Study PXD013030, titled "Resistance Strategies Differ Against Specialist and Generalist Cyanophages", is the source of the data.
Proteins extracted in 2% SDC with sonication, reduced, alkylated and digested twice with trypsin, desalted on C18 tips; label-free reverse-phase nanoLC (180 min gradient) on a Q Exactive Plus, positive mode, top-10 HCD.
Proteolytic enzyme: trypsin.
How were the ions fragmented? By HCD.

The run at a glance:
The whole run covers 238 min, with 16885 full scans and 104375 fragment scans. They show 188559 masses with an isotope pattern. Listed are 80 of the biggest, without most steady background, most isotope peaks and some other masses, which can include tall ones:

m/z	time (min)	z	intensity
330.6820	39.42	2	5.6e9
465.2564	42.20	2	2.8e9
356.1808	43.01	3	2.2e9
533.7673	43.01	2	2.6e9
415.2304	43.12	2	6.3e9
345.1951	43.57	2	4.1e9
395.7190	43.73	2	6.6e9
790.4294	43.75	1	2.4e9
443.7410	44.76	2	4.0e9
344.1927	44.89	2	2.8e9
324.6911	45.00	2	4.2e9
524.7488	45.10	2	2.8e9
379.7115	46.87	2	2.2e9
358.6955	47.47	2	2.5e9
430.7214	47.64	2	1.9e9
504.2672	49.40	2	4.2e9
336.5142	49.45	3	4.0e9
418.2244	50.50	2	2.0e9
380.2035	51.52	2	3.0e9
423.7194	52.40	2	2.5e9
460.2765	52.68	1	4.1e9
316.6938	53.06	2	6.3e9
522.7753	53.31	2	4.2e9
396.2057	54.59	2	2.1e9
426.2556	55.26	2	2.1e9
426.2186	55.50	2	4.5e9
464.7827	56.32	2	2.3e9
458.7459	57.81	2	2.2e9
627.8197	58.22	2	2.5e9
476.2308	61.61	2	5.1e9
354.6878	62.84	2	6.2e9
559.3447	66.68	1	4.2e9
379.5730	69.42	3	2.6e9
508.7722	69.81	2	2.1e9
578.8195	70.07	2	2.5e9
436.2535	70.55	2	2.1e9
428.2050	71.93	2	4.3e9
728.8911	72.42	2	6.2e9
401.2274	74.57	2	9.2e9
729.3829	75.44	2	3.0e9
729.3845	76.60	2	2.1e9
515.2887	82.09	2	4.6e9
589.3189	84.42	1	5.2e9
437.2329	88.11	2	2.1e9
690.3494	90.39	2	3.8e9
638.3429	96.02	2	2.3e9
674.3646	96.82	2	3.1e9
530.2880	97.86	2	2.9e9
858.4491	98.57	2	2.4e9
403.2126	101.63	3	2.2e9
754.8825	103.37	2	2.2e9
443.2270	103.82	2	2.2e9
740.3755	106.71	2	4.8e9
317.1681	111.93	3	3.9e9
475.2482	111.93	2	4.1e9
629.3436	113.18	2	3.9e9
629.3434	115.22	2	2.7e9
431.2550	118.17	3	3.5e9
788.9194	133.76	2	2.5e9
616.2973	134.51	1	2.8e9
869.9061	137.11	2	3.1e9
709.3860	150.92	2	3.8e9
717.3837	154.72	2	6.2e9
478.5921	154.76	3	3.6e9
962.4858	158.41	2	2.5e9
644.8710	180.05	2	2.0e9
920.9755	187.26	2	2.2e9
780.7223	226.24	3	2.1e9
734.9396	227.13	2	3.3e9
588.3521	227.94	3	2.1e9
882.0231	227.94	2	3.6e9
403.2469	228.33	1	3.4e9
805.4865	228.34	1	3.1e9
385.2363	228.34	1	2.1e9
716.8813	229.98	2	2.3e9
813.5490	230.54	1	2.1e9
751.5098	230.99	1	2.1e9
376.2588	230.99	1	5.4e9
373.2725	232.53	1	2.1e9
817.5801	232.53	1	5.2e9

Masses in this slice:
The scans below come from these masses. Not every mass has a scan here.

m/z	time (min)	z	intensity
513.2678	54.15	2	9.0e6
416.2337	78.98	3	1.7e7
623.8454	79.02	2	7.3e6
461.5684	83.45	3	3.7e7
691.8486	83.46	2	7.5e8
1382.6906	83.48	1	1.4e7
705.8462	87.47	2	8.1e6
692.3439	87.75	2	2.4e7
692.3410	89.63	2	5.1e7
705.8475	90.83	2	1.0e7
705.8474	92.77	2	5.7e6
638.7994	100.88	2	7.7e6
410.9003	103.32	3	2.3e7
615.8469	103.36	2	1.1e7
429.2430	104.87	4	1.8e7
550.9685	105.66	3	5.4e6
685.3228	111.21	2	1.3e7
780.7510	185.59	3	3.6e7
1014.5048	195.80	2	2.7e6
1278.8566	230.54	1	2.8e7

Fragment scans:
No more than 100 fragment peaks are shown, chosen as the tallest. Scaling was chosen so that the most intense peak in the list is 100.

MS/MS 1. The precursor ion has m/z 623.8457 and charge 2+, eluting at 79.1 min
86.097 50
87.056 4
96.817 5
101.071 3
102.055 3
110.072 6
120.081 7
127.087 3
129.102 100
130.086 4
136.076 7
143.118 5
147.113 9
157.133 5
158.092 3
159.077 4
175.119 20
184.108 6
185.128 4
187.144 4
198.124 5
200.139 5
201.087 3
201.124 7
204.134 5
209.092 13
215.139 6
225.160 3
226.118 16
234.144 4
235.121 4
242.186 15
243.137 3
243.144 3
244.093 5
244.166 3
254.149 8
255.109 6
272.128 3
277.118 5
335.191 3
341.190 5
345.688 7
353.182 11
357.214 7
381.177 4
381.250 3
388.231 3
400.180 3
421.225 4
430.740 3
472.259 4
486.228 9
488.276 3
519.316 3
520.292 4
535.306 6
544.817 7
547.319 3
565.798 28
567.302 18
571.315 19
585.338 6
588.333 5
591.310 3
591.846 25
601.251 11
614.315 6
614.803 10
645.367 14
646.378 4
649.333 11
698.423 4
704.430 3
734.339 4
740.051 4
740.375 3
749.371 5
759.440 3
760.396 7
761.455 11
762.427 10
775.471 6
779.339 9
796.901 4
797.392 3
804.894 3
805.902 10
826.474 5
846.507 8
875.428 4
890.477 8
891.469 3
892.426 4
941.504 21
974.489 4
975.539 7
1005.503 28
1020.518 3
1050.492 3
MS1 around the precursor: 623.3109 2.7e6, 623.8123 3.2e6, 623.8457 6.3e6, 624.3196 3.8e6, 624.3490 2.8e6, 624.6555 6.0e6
Proposed sequence: LKDQLEVVM[Oxidation]R
P(correct): 99%
Fragment assignments:
L/I immonium: 86.097
Q immonium: 101.071
E immonium: 102.055
y1-NH3: 158.092
y1: 175.119
b2-NH3: 225.160
b2: 242.186
b3: 357.214
y3: 421.225
y4: 520.292
y9-CH4SO²⁺: 535.306
y9²⁺: 567.302
y5-CH4SO: 585.338
parent-CH4SO²⁺: 591.846
y5: 649.333
y6-CH4SO: 698.423
y6: 762.427
b7: 826.474
y7: 890.477
y8-CH4SO: 941.504
y8: 1005.503

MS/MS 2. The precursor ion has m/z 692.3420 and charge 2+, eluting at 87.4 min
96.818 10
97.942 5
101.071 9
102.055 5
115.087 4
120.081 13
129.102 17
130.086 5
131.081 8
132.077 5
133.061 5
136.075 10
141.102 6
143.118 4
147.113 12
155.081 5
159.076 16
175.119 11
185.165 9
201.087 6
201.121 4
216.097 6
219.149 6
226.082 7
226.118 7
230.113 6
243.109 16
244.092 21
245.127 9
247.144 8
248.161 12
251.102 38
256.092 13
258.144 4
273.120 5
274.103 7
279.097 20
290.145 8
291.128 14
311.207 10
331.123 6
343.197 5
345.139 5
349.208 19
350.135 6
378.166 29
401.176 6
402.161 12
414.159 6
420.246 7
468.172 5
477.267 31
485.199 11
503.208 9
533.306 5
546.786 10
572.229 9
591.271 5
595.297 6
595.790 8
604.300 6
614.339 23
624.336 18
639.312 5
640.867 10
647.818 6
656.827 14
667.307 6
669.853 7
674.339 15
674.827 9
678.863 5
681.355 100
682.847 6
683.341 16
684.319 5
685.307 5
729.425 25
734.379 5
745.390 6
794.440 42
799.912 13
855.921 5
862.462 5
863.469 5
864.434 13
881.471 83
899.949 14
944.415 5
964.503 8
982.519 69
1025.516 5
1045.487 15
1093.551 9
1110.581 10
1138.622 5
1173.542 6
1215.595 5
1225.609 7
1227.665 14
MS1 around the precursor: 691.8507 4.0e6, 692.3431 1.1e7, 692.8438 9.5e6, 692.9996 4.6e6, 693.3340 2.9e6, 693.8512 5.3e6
Proposed sequence: ASN[Deamidated]QTSLGFGATTK
P(correct): 98%
Fragment assignments:
Q immonium: 101.071
F immonium: 120.081
y1-H2O: 129.102
y1-NH3: 130.086
a2: 131.081
y1: 147.113
b2: 159.076
int(SL): 201.121
int(N[Deamidated]Q-CO): 216.097
int(QT): 230.113
int(N[Deamidated]Q): 244.092
y2: 248.161
b3-H2O: 256.092
int(SLG): 258.144
b3: 274.103
int(SN[Deamidated]Q): 331.123
int(N[Deamidated]QT): 345.139
y3: 349.208
b4: 402.161
y4: 420.246
y5: 477.267
b5-H2O: 485.199
b5: 503.208
y11-H2O²⁺: 546.786
b6-H2O: 572.229
y12-H2O²⁺: 604.300
y6: 624.336
y13-H2O²⁺: 647.818
y13²⁺: 656.827
y7: 681.355
parent-H2O²⁺: 683.341
b7-H2O: 685.307
y8: 794.440
y9-H2O: 863.469
y9: 881.471
y10-H2O: 964.503
y10: 982.519
y11-NH3: 1093.551
y11: 1110.581
y12: 1225.609

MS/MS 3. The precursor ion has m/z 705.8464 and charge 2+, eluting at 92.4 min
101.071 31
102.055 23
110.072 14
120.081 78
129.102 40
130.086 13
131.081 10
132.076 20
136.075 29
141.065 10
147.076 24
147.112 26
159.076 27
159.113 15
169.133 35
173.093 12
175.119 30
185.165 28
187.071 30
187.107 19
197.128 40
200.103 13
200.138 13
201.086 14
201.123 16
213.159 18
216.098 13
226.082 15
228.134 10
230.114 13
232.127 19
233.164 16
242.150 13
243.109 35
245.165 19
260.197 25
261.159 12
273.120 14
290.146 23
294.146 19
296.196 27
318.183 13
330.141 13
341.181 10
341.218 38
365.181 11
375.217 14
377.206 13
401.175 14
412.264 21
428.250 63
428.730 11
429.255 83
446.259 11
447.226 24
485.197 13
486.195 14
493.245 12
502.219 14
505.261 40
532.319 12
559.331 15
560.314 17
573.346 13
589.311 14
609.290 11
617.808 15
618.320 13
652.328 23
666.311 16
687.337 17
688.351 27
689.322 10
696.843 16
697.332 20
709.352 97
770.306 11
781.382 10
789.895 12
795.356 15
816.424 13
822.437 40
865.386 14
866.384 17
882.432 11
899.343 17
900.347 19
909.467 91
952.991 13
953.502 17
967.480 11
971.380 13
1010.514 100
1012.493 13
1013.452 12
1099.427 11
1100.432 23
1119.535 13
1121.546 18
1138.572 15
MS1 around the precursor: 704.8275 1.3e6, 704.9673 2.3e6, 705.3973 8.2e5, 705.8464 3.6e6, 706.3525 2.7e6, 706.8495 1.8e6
Proposed sequence: ASNQTSLGFGAT[Formyl]TK
P(correct): 45%
Next best: ASNQTSLGFGATT[Formyl]K (confidence 45%)
The site of the modification is ambiguous.
Fragment assignments (top candidate):
Q immonium: 101.071
F immonium: 120.081
y1-H2O: 129.102
y1-NH3: 130.086
a2: 131.081
b2-H2O: 141.065
y1: 147.112
b2: 159.076
b3: 273.120
int(LGF): 318.183
int(SNQ): 330.141
y3: 377.206
b4: 401.175
b5-NH3: 485.197
b5: 502.219
y5: 505.261
y12-H2O²⁺: 617.808
y6: 652.328
parent-H2O²⁺: 696.843
parent-NH3²⁺: 697.332
y7: 709.352
y8: 822.437
y9: 909.467
y10: 1010.514
y11-NH3: 1121.546
y11: 1138.572

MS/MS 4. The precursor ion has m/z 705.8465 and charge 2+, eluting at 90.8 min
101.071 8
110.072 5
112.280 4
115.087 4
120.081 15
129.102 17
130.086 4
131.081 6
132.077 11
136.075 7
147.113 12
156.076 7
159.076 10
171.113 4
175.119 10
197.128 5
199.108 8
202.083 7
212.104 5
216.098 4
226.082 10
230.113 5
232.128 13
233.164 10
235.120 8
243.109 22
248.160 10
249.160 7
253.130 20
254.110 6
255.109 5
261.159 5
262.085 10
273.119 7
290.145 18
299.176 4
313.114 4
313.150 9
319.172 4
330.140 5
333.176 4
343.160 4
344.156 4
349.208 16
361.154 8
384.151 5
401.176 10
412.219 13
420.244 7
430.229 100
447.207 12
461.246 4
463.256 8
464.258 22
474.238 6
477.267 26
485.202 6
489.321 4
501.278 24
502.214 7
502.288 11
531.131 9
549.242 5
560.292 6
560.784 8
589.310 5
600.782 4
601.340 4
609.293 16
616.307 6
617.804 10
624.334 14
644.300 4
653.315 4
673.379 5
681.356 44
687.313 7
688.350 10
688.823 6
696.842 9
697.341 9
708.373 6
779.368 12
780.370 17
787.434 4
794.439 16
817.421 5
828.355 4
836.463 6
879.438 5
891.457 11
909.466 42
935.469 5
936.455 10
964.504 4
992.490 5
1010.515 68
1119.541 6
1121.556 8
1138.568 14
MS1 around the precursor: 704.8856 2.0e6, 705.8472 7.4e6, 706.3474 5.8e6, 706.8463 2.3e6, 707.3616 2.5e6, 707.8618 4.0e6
Compared with scan 2, this peptide measures about 27.01 Da heavier. Recurring here: scan 2's y1, y2, y3, y4, y5, y6, y7 and y8.
Proposed sequence: ASNQTS[Formyl]LGFGATTK
P(correct): 90%
Fragment assignments:
Q immonium: 101.071
F immonium: 120.081
y1-H2O: 129.102
y1-NH3: 130.086
a2: 131.081
y1: 147.113
b2: 159.076
int(GAT-H2O): 212.104
int(GAT): 230.113
y2: 248.160
b3-H2O: 255.109
b3: 273.119
int(SNQ): 330.140
int(NQT): 344.156
y3: 349.208
b4-NH3: 384.151
b4: 401.176
y4: 420.244
y5: 477.267
b5-NH3: 485.202
y11-H2O²⁺: 560.784
y12-H2O²⁺: 617.804
y6: 624.334
y7: 681.356
parent-H2O²⁺: 696.842
parent-H2O²⁺ M+1: 697.341
y8: 794.439
y9-H2O: 891.457
y9: 909.466
y10: 1010.515
y11-NH3: 1121.556
y11: 1138.568

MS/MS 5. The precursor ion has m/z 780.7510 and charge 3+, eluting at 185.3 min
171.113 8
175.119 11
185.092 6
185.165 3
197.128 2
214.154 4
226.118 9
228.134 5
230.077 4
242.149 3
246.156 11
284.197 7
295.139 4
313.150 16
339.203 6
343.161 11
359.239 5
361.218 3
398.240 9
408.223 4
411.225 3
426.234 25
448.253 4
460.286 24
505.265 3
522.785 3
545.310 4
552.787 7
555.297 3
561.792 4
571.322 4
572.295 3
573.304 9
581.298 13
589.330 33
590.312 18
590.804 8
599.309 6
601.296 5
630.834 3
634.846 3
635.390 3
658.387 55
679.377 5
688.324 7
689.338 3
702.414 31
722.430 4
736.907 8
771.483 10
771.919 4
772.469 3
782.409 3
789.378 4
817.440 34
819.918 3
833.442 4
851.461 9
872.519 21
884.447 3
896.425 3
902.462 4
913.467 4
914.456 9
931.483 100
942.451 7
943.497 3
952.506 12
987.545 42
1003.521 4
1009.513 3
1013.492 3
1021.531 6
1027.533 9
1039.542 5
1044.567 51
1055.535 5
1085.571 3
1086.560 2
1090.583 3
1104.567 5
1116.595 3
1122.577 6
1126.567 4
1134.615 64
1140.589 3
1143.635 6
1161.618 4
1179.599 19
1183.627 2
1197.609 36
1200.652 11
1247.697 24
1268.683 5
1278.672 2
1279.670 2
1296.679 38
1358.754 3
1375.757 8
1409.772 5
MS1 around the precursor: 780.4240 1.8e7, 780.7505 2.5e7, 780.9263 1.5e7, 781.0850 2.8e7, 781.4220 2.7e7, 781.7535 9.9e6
Proposed sequence: AVILTHSETSTGVINDLETIAR
P(correct): 99%
Fragment assignments:
b2: 171.113
y1: 175.119
int(IN): 228.134
int(ND): 230.077
y2: 246.156
b3: 284.197
int(IND): 343.161
y3: 359.239
b8²⁺: 426.234
y4: 460.286
y9²⁺: 522.785
b11-H2O²⁺: 561.792
y5-H2O: 571.322
y5: 589.330
b12²⁺: 599.309
b6: 635.390
y6: 702.414
y7: 817.440
b16²⁺: 819.918
b8: 851.461
y8-H2O: 913.467
y8-NH3: 914.456
y8: 931.483
b9: 952.506
b10-H2O: 1021.531
y9-NH3: 1027.533
b10: 1039.542
y9: 1044.567
y20²⁺: 1085.571
b11-H2O: 1122.577
b11: 1140.589
y10: 1143.635
b12-H2O: 1179.599
y11-NH3: 1183.627
b12: 1197.609
y11: 1200.652
a13: 1268.683
b13-H2O: 1278.672
b13-H2O M+1: 1279.670
b13: 1296.679
b14: 1409.772

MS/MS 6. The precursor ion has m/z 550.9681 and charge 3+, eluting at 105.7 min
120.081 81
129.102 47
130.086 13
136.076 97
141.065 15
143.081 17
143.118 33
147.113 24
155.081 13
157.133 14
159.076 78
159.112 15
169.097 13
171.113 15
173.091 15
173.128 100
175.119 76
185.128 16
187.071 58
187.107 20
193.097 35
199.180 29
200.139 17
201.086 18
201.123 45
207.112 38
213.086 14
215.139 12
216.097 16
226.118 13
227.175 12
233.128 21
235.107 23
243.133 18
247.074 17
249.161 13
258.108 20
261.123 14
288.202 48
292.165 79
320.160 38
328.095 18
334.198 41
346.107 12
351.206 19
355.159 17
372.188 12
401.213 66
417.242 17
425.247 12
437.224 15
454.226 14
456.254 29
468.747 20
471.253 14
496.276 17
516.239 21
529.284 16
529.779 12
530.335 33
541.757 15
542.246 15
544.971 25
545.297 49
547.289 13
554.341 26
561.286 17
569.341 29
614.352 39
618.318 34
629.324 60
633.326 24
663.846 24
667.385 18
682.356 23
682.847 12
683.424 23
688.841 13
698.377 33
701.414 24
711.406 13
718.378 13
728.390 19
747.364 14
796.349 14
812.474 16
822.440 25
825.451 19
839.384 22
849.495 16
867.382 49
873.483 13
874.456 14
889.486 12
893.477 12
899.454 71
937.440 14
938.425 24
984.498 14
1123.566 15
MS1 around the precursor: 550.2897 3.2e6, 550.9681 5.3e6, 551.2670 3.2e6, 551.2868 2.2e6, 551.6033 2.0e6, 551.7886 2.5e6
Proposed sequence: RGELIEQGTHLELR
P(correct): 99%
Fragment assignments:
y1: 175.119
y2: 288.202
y5²⁺: 334.198
y3: 417.242
b4: 456.254
y8-NH3²⁺: 468.747
y4: 530.335
parent-H2O³⁺: 544.971
parent-NH3³⁺: 545.297
b10²⁺: 561.286
b5: 569.341
y5: 667.385
b12²⁺: 682.356
b6: 698.377
y7: 825.451
b9: 984.498
Probably co-isolated: SLGNVLDPER, charge 2, m/z 550.29; its peaks: b2 201.123, b4 372.188, y3 401.213, b5 471.253, y4 516.239, y5 629.324, y6 728.390, y8 899.454

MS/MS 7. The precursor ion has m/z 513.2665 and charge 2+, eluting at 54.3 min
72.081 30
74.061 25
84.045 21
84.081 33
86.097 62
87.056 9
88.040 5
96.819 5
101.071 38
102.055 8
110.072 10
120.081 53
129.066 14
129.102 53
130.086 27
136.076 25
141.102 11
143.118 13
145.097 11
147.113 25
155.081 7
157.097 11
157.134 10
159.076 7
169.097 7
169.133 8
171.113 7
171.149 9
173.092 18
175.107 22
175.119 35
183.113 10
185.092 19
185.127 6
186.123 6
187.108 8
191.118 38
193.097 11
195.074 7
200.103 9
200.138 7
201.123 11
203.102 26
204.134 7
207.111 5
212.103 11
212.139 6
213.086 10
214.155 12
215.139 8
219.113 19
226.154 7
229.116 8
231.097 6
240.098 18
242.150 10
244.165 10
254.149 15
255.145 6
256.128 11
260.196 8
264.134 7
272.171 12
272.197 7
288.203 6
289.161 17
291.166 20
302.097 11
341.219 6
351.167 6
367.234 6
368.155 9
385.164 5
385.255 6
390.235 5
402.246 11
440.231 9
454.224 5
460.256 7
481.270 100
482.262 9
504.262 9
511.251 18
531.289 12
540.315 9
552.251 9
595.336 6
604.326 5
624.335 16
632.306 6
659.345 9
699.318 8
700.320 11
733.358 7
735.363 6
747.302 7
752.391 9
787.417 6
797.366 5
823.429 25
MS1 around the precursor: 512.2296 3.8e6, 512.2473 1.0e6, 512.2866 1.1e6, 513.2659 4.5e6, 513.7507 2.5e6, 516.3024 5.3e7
Proposed sequence: TTAQIGYGSK
P(correct): 98%
Fragment assignments:
a1: 74.061
Q-NH3 immonium: 84.045
K-NH3 immonium: 84.081
L/I immonium: 86.097
Q immonium: 101.071
y1-H2O: 129.102
y1-NH3: 130.086
Y immonium: 136.076
y1: 147.113
a2: 175.107
b2-H2O: 185.092
b2: 203.102
y5²⁺: 256.128
y3: 291.166
y4: 454.224
parent-H2O²⁺: 504.262
y5: 511.251
y6: 624.335
b7: 735.363
y7: 752.391
y8: 823.429

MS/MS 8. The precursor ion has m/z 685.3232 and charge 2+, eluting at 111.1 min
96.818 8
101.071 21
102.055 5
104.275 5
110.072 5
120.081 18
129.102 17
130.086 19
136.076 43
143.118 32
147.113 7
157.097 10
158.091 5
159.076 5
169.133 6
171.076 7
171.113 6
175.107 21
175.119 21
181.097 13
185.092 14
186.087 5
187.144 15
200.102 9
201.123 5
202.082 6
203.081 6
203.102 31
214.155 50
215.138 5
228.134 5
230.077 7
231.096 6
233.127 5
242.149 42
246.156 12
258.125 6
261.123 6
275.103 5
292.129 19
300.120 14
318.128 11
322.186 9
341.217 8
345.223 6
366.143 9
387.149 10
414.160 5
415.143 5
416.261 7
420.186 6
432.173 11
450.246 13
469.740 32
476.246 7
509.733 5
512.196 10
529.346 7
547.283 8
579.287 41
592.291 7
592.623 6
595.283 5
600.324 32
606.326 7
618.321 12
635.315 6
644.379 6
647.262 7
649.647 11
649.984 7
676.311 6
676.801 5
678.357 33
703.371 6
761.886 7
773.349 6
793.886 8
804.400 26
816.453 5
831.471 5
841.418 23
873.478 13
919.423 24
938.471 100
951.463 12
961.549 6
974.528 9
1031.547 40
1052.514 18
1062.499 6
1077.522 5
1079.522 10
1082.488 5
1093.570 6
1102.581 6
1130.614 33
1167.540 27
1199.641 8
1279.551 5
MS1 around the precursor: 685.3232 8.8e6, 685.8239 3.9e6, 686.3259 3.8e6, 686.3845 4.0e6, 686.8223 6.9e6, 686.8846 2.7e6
Proposed sequence: TTDNPYVEQFR
P(correct): 99%
Fragment assignments:
Q immonium: 101.071
E immonium: 102.055
F immonium: 120.081
Y immonium: 136.076
y1-NH3: 158.091
a2: 175.107
y1: 175.119
b2-H2O: 185.092
b2: 203.102
b3-H2O: 300.120
b3: 318.128
y2: 322.186
b4-H2O: 414.160
b4-NH3: 415.143
b4: 432.173
y3: 450.246
y7²⁺: 469.740
b5-NH3: 512.196
y4: 579.287
parent-H2O²⁺: 676.311
y5: 678.357
b7-H2O: 773.349
y6: 841.418
y7: 938.471
y8: 1052.514
y9: 1167.540
Probably co-isolated: YQQFWAAGNASK, charge 2, m/z 685.83; its peaks: y1 147.113, b2 292.129, b3 420.186, y5 476.246, y6 547.283, y7 618.321, y8 804.400, y9 951.463, y10 1079.522

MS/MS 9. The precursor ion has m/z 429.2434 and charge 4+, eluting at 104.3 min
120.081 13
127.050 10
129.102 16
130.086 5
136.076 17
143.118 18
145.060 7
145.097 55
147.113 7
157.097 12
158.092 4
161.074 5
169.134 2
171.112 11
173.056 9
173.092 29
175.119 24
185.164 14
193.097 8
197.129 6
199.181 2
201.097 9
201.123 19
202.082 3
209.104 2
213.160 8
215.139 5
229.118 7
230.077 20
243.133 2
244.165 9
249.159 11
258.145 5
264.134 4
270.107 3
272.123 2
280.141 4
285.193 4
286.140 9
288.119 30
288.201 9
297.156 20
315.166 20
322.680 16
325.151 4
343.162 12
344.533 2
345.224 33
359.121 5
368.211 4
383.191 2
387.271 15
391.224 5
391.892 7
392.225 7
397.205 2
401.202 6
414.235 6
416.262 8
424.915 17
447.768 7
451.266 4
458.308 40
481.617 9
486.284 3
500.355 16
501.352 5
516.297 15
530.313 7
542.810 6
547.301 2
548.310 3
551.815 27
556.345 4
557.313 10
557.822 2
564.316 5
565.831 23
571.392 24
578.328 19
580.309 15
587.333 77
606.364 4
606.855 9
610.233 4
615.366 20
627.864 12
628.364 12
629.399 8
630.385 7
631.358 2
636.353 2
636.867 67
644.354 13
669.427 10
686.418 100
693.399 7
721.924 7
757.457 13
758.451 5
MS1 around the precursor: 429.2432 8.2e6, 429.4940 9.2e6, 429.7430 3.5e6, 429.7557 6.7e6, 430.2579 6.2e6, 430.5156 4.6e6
Proposed sequence: none found

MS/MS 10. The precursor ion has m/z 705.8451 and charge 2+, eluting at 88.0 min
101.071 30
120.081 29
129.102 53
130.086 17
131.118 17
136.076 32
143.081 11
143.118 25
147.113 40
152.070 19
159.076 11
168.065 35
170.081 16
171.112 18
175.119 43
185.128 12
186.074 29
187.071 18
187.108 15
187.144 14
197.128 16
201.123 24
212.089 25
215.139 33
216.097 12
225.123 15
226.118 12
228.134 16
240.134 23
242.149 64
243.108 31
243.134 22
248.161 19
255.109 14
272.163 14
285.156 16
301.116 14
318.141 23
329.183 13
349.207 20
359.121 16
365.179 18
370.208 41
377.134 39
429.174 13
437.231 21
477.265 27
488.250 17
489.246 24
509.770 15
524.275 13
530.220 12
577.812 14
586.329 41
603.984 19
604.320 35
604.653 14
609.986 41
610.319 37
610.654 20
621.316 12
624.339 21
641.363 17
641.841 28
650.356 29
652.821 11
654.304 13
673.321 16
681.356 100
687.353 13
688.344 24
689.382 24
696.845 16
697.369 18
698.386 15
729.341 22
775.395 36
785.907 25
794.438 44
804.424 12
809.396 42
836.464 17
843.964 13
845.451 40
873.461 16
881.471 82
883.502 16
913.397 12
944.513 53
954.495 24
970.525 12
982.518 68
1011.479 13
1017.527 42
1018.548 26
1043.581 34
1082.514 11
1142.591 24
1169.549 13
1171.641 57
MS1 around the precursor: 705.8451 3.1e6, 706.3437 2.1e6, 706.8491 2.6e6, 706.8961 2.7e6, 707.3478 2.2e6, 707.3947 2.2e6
Same precursor as scan 4, but 3 min earlier. A modification may sit on another residue here, which would move the fragments between the two sites. The peaks in common include scan 4's y1, y2, y3, y5, y6, y7 and y8.
Proposed sequence: AS[Formyl]NQTSLGFGATTK
P(correct): 60%
Next best: [Formyl]-ASNQTSLGFGATTK (confidence 25%)
The site of the modification is ambiguous.
Fragment assignments (top candidate):
Q immonium: 101.071
F immonium: 120.081
y1-H2O: 129.102
y1-NH3: 130.086
y1: 147.113
a2: 159.076
b2: 187.071
y2: 248.161
b3: 301.116
y3: 349.207
b4: 429.174
y5: 477.265
b5: 530.220
y6: 624.339
y7: 681.356
parent-H2O²⁺: 696.845
y8: 794.438
y9: 881.471
y10: 982.518

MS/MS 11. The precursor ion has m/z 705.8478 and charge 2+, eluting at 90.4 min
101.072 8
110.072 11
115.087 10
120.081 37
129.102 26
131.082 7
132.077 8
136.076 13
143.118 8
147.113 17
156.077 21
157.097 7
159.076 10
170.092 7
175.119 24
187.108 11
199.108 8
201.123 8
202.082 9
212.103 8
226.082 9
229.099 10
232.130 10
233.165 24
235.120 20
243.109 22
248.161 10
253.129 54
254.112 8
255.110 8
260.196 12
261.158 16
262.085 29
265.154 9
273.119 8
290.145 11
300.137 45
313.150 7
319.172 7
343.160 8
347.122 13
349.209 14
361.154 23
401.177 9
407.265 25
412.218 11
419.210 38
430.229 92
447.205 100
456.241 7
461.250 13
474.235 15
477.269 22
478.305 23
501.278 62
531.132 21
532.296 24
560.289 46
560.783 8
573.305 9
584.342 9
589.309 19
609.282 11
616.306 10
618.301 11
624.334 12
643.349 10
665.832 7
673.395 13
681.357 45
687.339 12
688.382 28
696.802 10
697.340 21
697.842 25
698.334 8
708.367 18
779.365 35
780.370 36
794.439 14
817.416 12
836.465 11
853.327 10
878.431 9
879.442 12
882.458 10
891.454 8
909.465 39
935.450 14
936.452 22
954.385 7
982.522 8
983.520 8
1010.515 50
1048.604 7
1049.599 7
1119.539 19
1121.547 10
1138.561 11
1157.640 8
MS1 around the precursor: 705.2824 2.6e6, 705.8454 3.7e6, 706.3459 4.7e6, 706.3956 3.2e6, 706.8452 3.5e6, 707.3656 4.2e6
Same precursor as scan 4 and at about the same time. Shared peaks include that scan's y3, y5, y6, y7, y8, y9, y10 and y11.
Proposed sequence: ASNQTS[Formyl]LGFGATTK
P(correct): 90%
Fragment assignments:
Q immonium: 101.072
F immonium: 120.081
y1-H2O: 129.102
a2: 131.082
y1: 147.113
b2: 159.076
y2: 248.161
b3-H2O: 255.110
b3: 273.119
y3: 349.209
b4: 401.177
y5: 477.269
y11-H2O²⁺: 560.783
y12-NH3²⁺: 618.301
y6: 624.334
y7: 681.357
parent-NH3²⁺: 697.340
parent-NH3²⁺ M+1: 697.842
y8: 794.439
y9-H2O: 891.454
y9: 909.465
y10: 1010.515
y11-NH3: 1121.547
y11: 1138.561

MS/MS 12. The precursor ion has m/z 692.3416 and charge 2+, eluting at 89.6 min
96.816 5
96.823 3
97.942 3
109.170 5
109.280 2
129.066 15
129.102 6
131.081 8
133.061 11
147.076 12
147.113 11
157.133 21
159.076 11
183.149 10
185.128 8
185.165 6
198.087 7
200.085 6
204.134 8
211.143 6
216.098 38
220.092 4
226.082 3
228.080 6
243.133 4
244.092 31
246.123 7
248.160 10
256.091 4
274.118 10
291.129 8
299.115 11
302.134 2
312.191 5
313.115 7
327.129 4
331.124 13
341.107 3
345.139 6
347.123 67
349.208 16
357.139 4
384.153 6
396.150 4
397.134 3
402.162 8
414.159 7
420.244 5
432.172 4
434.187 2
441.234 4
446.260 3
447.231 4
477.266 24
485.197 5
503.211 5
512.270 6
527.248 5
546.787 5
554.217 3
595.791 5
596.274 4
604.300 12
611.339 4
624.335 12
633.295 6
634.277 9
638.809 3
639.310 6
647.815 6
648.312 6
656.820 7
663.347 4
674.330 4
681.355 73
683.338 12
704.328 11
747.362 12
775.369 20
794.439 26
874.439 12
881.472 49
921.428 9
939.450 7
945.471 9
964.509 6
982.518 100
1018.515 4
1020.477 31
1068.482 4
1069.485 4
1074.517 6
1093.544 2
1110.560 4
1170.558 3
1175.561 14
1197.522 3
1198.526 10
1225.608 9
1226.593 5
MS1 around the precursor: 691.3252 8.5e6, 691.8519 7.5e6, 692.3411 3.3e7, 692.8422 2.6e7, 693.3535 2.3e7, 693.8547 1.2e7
Same precursor as scan 2, but 2 min later. The peaks in common include scan 2's y5, y6, y7, y8, y9, y10, y12 and y13²⁺.
Proposed sequence: ASN[Deamidated]QTSLGFGATTK
P(correct): 95%
Fragment assignments:
int(GA): 129.066
y1-H2O: 129.102
a2: 131.081
y1: 147.113
b2: 159.076
int(N[Deamidated]Q-CO): 216.098
int(N[Deamidated]Q): 244.092
y2: 248.160
b3-H2O: 256.091
int(SN[Deamidated]Q-H2O): 313.115
int(N[Deamidated]QT-H2O): 327.129
int(SN[Deamidated]Q): 331.124
int(N[Deamidated]QT): 345.139
y3: 349.208
b4-H2O: 384.153
b4: 402.162
y4: 420.244
int(SN[Deamidated]QT): 432.172
y9²⁺: 441.234
y5: 477.266
b5-H2O: 485.197
b5: 503.211
y11-H2O²⁺: 546.787
y12-H2O²⁺: 604.300
y6: 624.335
y13-H2O²⁺: 647.815
y13-NH3²⁺: 648.312
y13²⁺: 656.820
y7-H2O: 663.347
y7: 681.355
parent-H2O²⁺: 683.338
y8: 794.439
y9: 881.472
y10-H2O: 964.509
y10: 982.518
y11-NH3: 1093.544
y12: 1225.608

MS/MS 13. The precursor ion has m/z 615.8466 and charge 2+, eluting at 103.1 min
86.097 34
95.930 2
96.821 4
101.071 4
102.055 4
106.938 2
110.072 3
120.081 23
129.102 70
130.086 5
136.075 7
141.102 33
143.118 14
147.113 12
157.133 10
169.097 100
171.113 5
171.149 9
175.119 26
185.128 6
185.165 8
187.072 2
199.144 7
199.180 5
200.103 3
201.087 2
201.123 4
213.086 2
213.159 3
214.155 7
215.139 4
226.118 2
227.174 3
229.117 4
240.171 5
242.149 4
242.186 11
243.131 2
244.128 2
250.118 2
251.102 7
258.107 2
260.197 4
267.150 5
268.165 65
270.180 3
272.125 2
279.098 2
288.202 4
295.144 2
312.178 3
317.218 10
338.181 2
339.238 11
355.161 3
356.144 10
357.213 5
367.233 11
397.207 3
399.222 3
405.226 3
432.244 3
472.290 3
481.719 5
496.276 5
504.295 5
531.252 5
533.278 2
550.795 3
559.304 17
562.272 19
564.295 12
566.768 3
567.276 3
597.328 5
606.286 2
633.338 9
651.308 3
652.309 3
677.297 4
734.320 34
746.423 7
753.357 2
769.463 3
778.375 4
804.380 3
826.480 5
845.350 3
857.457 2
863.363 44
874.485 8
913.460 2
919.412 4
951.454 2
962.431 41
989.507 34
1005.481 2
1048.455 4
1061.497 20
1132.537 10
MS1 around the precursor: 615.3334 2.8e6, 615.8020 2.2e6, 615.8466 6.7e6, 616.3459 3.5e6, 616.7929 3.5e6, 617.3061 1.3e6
Relative to scan 1, this peptide measures about 16.00 Da lighter. Recurring here: that scan's b2, b3 and y1. Shifted by that mass: that scan's y3 to 405.226, y4 to 504.295, y5 to 633.338, y6 to 746.423, y7 to 874.485.
Proposed sequence: LKDQLEVVMR
P(correct): 99%
Fragment assignments:
L/I immonium: 86.097
Q immonium: 101.071
E immonium: 102.055
y1: 175.119
b2: 242.186
b3: 357.213
y3: 405.226
y4: 504.295
y9-NH3²⁺: 550.795
y9²⁺: 559.304
y5: 633.338
y6: 746.423
y7-NH3: 857.457
y7: 874.485
y8: 989.507

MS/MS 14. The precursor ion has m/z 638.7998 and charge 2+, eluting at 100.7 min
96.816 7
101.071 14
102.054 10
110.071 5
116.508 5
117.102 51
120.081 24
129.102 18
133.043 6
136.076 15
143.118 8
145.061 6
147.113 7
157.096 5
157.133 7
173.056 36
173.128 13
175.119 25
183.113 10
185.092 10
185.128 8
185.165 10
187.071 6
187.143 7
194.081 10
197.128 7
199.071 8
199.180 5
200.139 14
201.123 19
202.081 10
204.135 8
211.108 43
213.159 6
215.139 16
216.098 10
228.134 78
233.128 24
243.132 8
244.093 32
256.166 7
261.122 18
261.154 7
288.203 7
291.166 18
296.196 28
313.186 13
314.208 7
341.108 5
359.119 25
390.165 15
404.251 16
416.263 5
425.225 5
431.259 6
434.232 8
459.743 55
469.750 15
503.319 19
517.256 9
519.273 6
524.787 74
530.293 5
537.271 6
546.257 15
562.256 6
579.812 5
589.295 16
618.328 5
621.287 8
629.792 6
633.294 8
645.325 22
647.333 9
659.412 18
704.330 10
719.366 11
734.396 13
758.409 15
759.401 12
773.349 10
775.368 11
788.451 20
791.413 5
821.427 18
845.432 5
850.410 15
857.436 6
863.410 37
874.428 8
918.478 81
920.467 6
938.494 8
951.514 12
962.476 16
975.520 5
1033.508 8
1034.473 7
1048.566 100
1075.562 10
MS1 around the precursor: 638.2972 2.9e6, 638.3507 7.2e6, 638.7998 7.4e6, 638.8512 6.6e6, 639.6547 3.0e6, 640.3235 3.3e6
Proposed sequence: DGADPSGNFQLR
P(correct): 99%
Fragment assignments:
Q immonium: 101.071
F immonium: 120.081
a2: 145.061
b2: 173.056
y1: 175.119
a3: 216.098
b3: 244.093
y2: 288.203
b4-H2O: 341.108
b4: 359.119
y3: 416.263
y8²⁺: 459.743
y9²⁺: 517.256
parent-H2O²⁺: 629.792
y6: 734.396
y7: 821.427
y8: 918.478
y9: 1033.508

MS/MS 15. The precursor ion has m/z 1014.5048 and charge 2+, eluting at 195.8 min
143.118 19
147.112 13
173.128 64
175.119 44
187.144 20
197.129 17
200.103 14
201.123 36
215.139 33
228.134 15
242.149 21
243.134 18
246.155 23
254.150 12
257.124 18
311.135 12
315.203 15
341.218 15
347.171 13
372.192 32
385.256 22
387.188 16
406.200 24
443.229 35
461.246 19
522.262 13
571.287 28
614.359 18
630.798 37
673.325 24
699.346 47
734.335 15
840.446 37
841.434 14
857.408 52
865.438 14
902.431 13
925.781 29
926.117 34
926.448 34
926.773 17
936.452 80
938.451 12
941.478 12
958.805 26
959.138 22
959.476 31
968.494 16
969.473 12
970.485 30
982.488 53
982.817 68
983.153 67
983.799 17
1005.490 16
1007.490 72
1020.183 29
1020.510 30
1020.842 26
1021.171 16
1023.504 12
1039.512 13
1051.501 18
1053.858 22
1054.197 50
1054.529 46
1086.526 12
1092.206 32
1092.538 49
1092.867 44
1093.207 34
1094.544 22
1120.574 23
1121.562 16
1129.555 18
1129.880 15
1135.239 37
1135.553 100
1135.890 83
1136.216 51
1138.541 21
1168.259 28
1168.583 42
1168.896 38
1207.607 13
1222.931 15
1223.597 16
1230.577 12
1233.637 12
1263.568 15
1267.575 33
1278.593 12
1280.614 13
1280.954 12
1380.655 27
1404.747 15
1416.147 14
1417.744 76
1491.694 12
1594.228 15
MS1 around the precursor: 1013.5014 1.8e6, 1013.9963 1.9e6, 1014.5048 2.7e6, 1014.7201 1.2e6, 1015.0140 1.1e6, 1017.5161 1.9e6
Proposed sequence: ELYLQIESGESNFADLAK isolated at M+1
P(correct): 85%
Fragment assignments:
y1: 147.112
y2-NH3: 201.123
a2: 215.139
b2: 243.134
b3: 406.200
y8: 865.438
b8-NH3: 959.476
parent-NH3²⁺: 1005.490
y10: 1051.501
y11: 1138.541
y12: 1267.575
y13: 1380.655
y14-NH3: 1491.694

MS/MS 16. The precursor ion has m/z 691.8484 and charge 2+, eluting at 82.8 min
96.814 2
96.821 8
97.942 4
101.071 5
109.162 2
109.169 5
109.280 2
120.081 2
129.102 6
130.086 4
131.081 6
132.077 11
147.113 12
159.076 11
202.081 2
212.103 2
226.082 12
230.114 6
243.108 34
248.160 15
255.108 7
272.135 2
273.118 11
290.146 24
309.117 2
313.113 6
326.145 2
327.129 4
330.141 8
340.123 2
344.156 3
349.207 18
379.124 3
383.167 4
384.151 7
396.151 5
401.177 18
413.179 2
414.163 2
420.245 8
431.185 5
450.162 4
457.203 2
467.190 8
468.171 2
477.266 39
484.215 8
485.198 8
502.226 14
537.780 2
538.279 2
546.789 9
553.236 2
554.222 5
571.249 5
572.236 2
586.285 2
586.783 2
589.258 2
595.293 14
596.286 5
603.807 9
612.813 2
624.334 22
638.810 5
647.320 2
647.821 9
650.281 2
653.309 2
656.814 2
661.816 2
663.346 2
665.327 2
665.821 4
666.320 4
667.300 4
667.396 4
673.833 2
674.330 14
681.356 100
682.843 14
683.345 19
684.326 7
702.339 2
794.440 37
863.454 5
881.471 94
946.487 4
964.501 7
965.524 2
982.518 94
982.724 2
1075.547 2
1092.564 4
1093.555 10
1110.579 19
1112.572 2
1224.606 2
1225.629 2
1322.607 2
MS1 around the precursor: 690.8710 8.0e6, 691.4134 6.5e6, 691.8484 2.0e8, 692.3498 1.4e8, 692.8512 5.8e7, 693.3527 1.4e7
Relative to scan 12, this peptide measures about 0.99 Da lighter. Shared peaks include scan 12's y3, y4, y5, y6, y7, y8, y9 and y10. Shifted by that mass: that scan's b4 to 401.177, b5 to 502.226.
Proposed sequence: ASNQTSLGFGATTK
P(correct): 99%
Fragment assignments:
Q immonium: 101.071
F immonium: 120.081
y1-H2O: 129.102
y1-NH3: 130.086
a2: 131.081
y1: 147.113
b2: 159.076
int(SN): 202.081
int(QT-H2O): 212.103
int(QT): 230.114
int(NQ): 243.108
y2: 248.160
b3-H2O: 255.108
b3: 273.118
int(NQT-H2O): 326.145
int(SNQ): 330.141
int(NQT): 344.156
y3: 349.207
b4-H2O: 383.167
b4-NH3: 384.151
b4: 401.177
y4: 420.245
int(SNQT): 431.185
y5: 477.266
b5-H2O: 484.215
b5-NH3: 485.198
b5: 502.226
y11-H2O²⁺: 546.789
b6-H2O: 571.249
b6-NH3: 572.236
b6: 589.258
y12-H2O²⁺: 603.807
y12²⁺: 612.813
y6: 624.334
y13-H2O²⁺: 647.320
y13-NH3²⁺: 647.821
y7-H2O: 663.346
y7: 681.356
parent-H2O²⁺: 682.843
parent-H2O²⁺ M+1: 683.345
b7-H2O: 684.326
b7: 702.339
y8: 794.440
y9-H2O: 863.454
y9: 881.471
y10-H2O: 964.501
y10: 982.518
y11-H2O: 1092.564
y11-NH3: 1093.555
y11: 1110.579

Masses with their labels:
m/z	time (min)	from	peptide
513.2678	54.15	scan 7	TTAQIGYGSK
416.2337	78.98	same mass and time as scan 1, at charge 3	LKDQLEVVM[Oxidation]R
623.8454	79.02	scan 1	LKDQLEVVM[Oxidation]R
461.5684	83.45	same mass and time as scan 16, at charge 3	ASNQTSLGFGATTK
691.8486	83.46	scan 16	ASNQTSLGFGATTK
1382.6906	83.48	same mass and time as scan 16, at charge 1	ASNQTSLGFGATTK
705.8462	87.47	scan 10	AS[Formyl]NQTSLGFGATTK (site uncertain)
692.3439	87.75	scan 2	ASN[Deamidated]QTSLGFGATTK
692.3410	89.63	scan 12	ASN[Deamidated]QTSLGFGATTK
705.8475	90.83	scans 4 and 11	ASNQTS[Formyl]LGFGATTK
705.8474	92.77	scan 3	ASNQTSLGFGAT[Formyl]TK (site uncertain)
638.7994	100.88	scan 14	DGADPSGNFQLR
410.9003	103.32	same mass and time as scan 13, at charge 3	LKDQLEVVMR
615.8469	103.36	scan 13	LKDQLEVVMR
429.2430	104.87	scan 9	no label
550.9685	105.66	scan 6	RGELIEQGTHLELR
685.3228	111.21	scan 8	TTDNPYVEQFR
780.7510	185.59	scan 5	AVILTHSETSTGVINDLETIAR
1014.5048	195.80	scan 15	ELYLQIESGESNFADLAK isolated at M+1
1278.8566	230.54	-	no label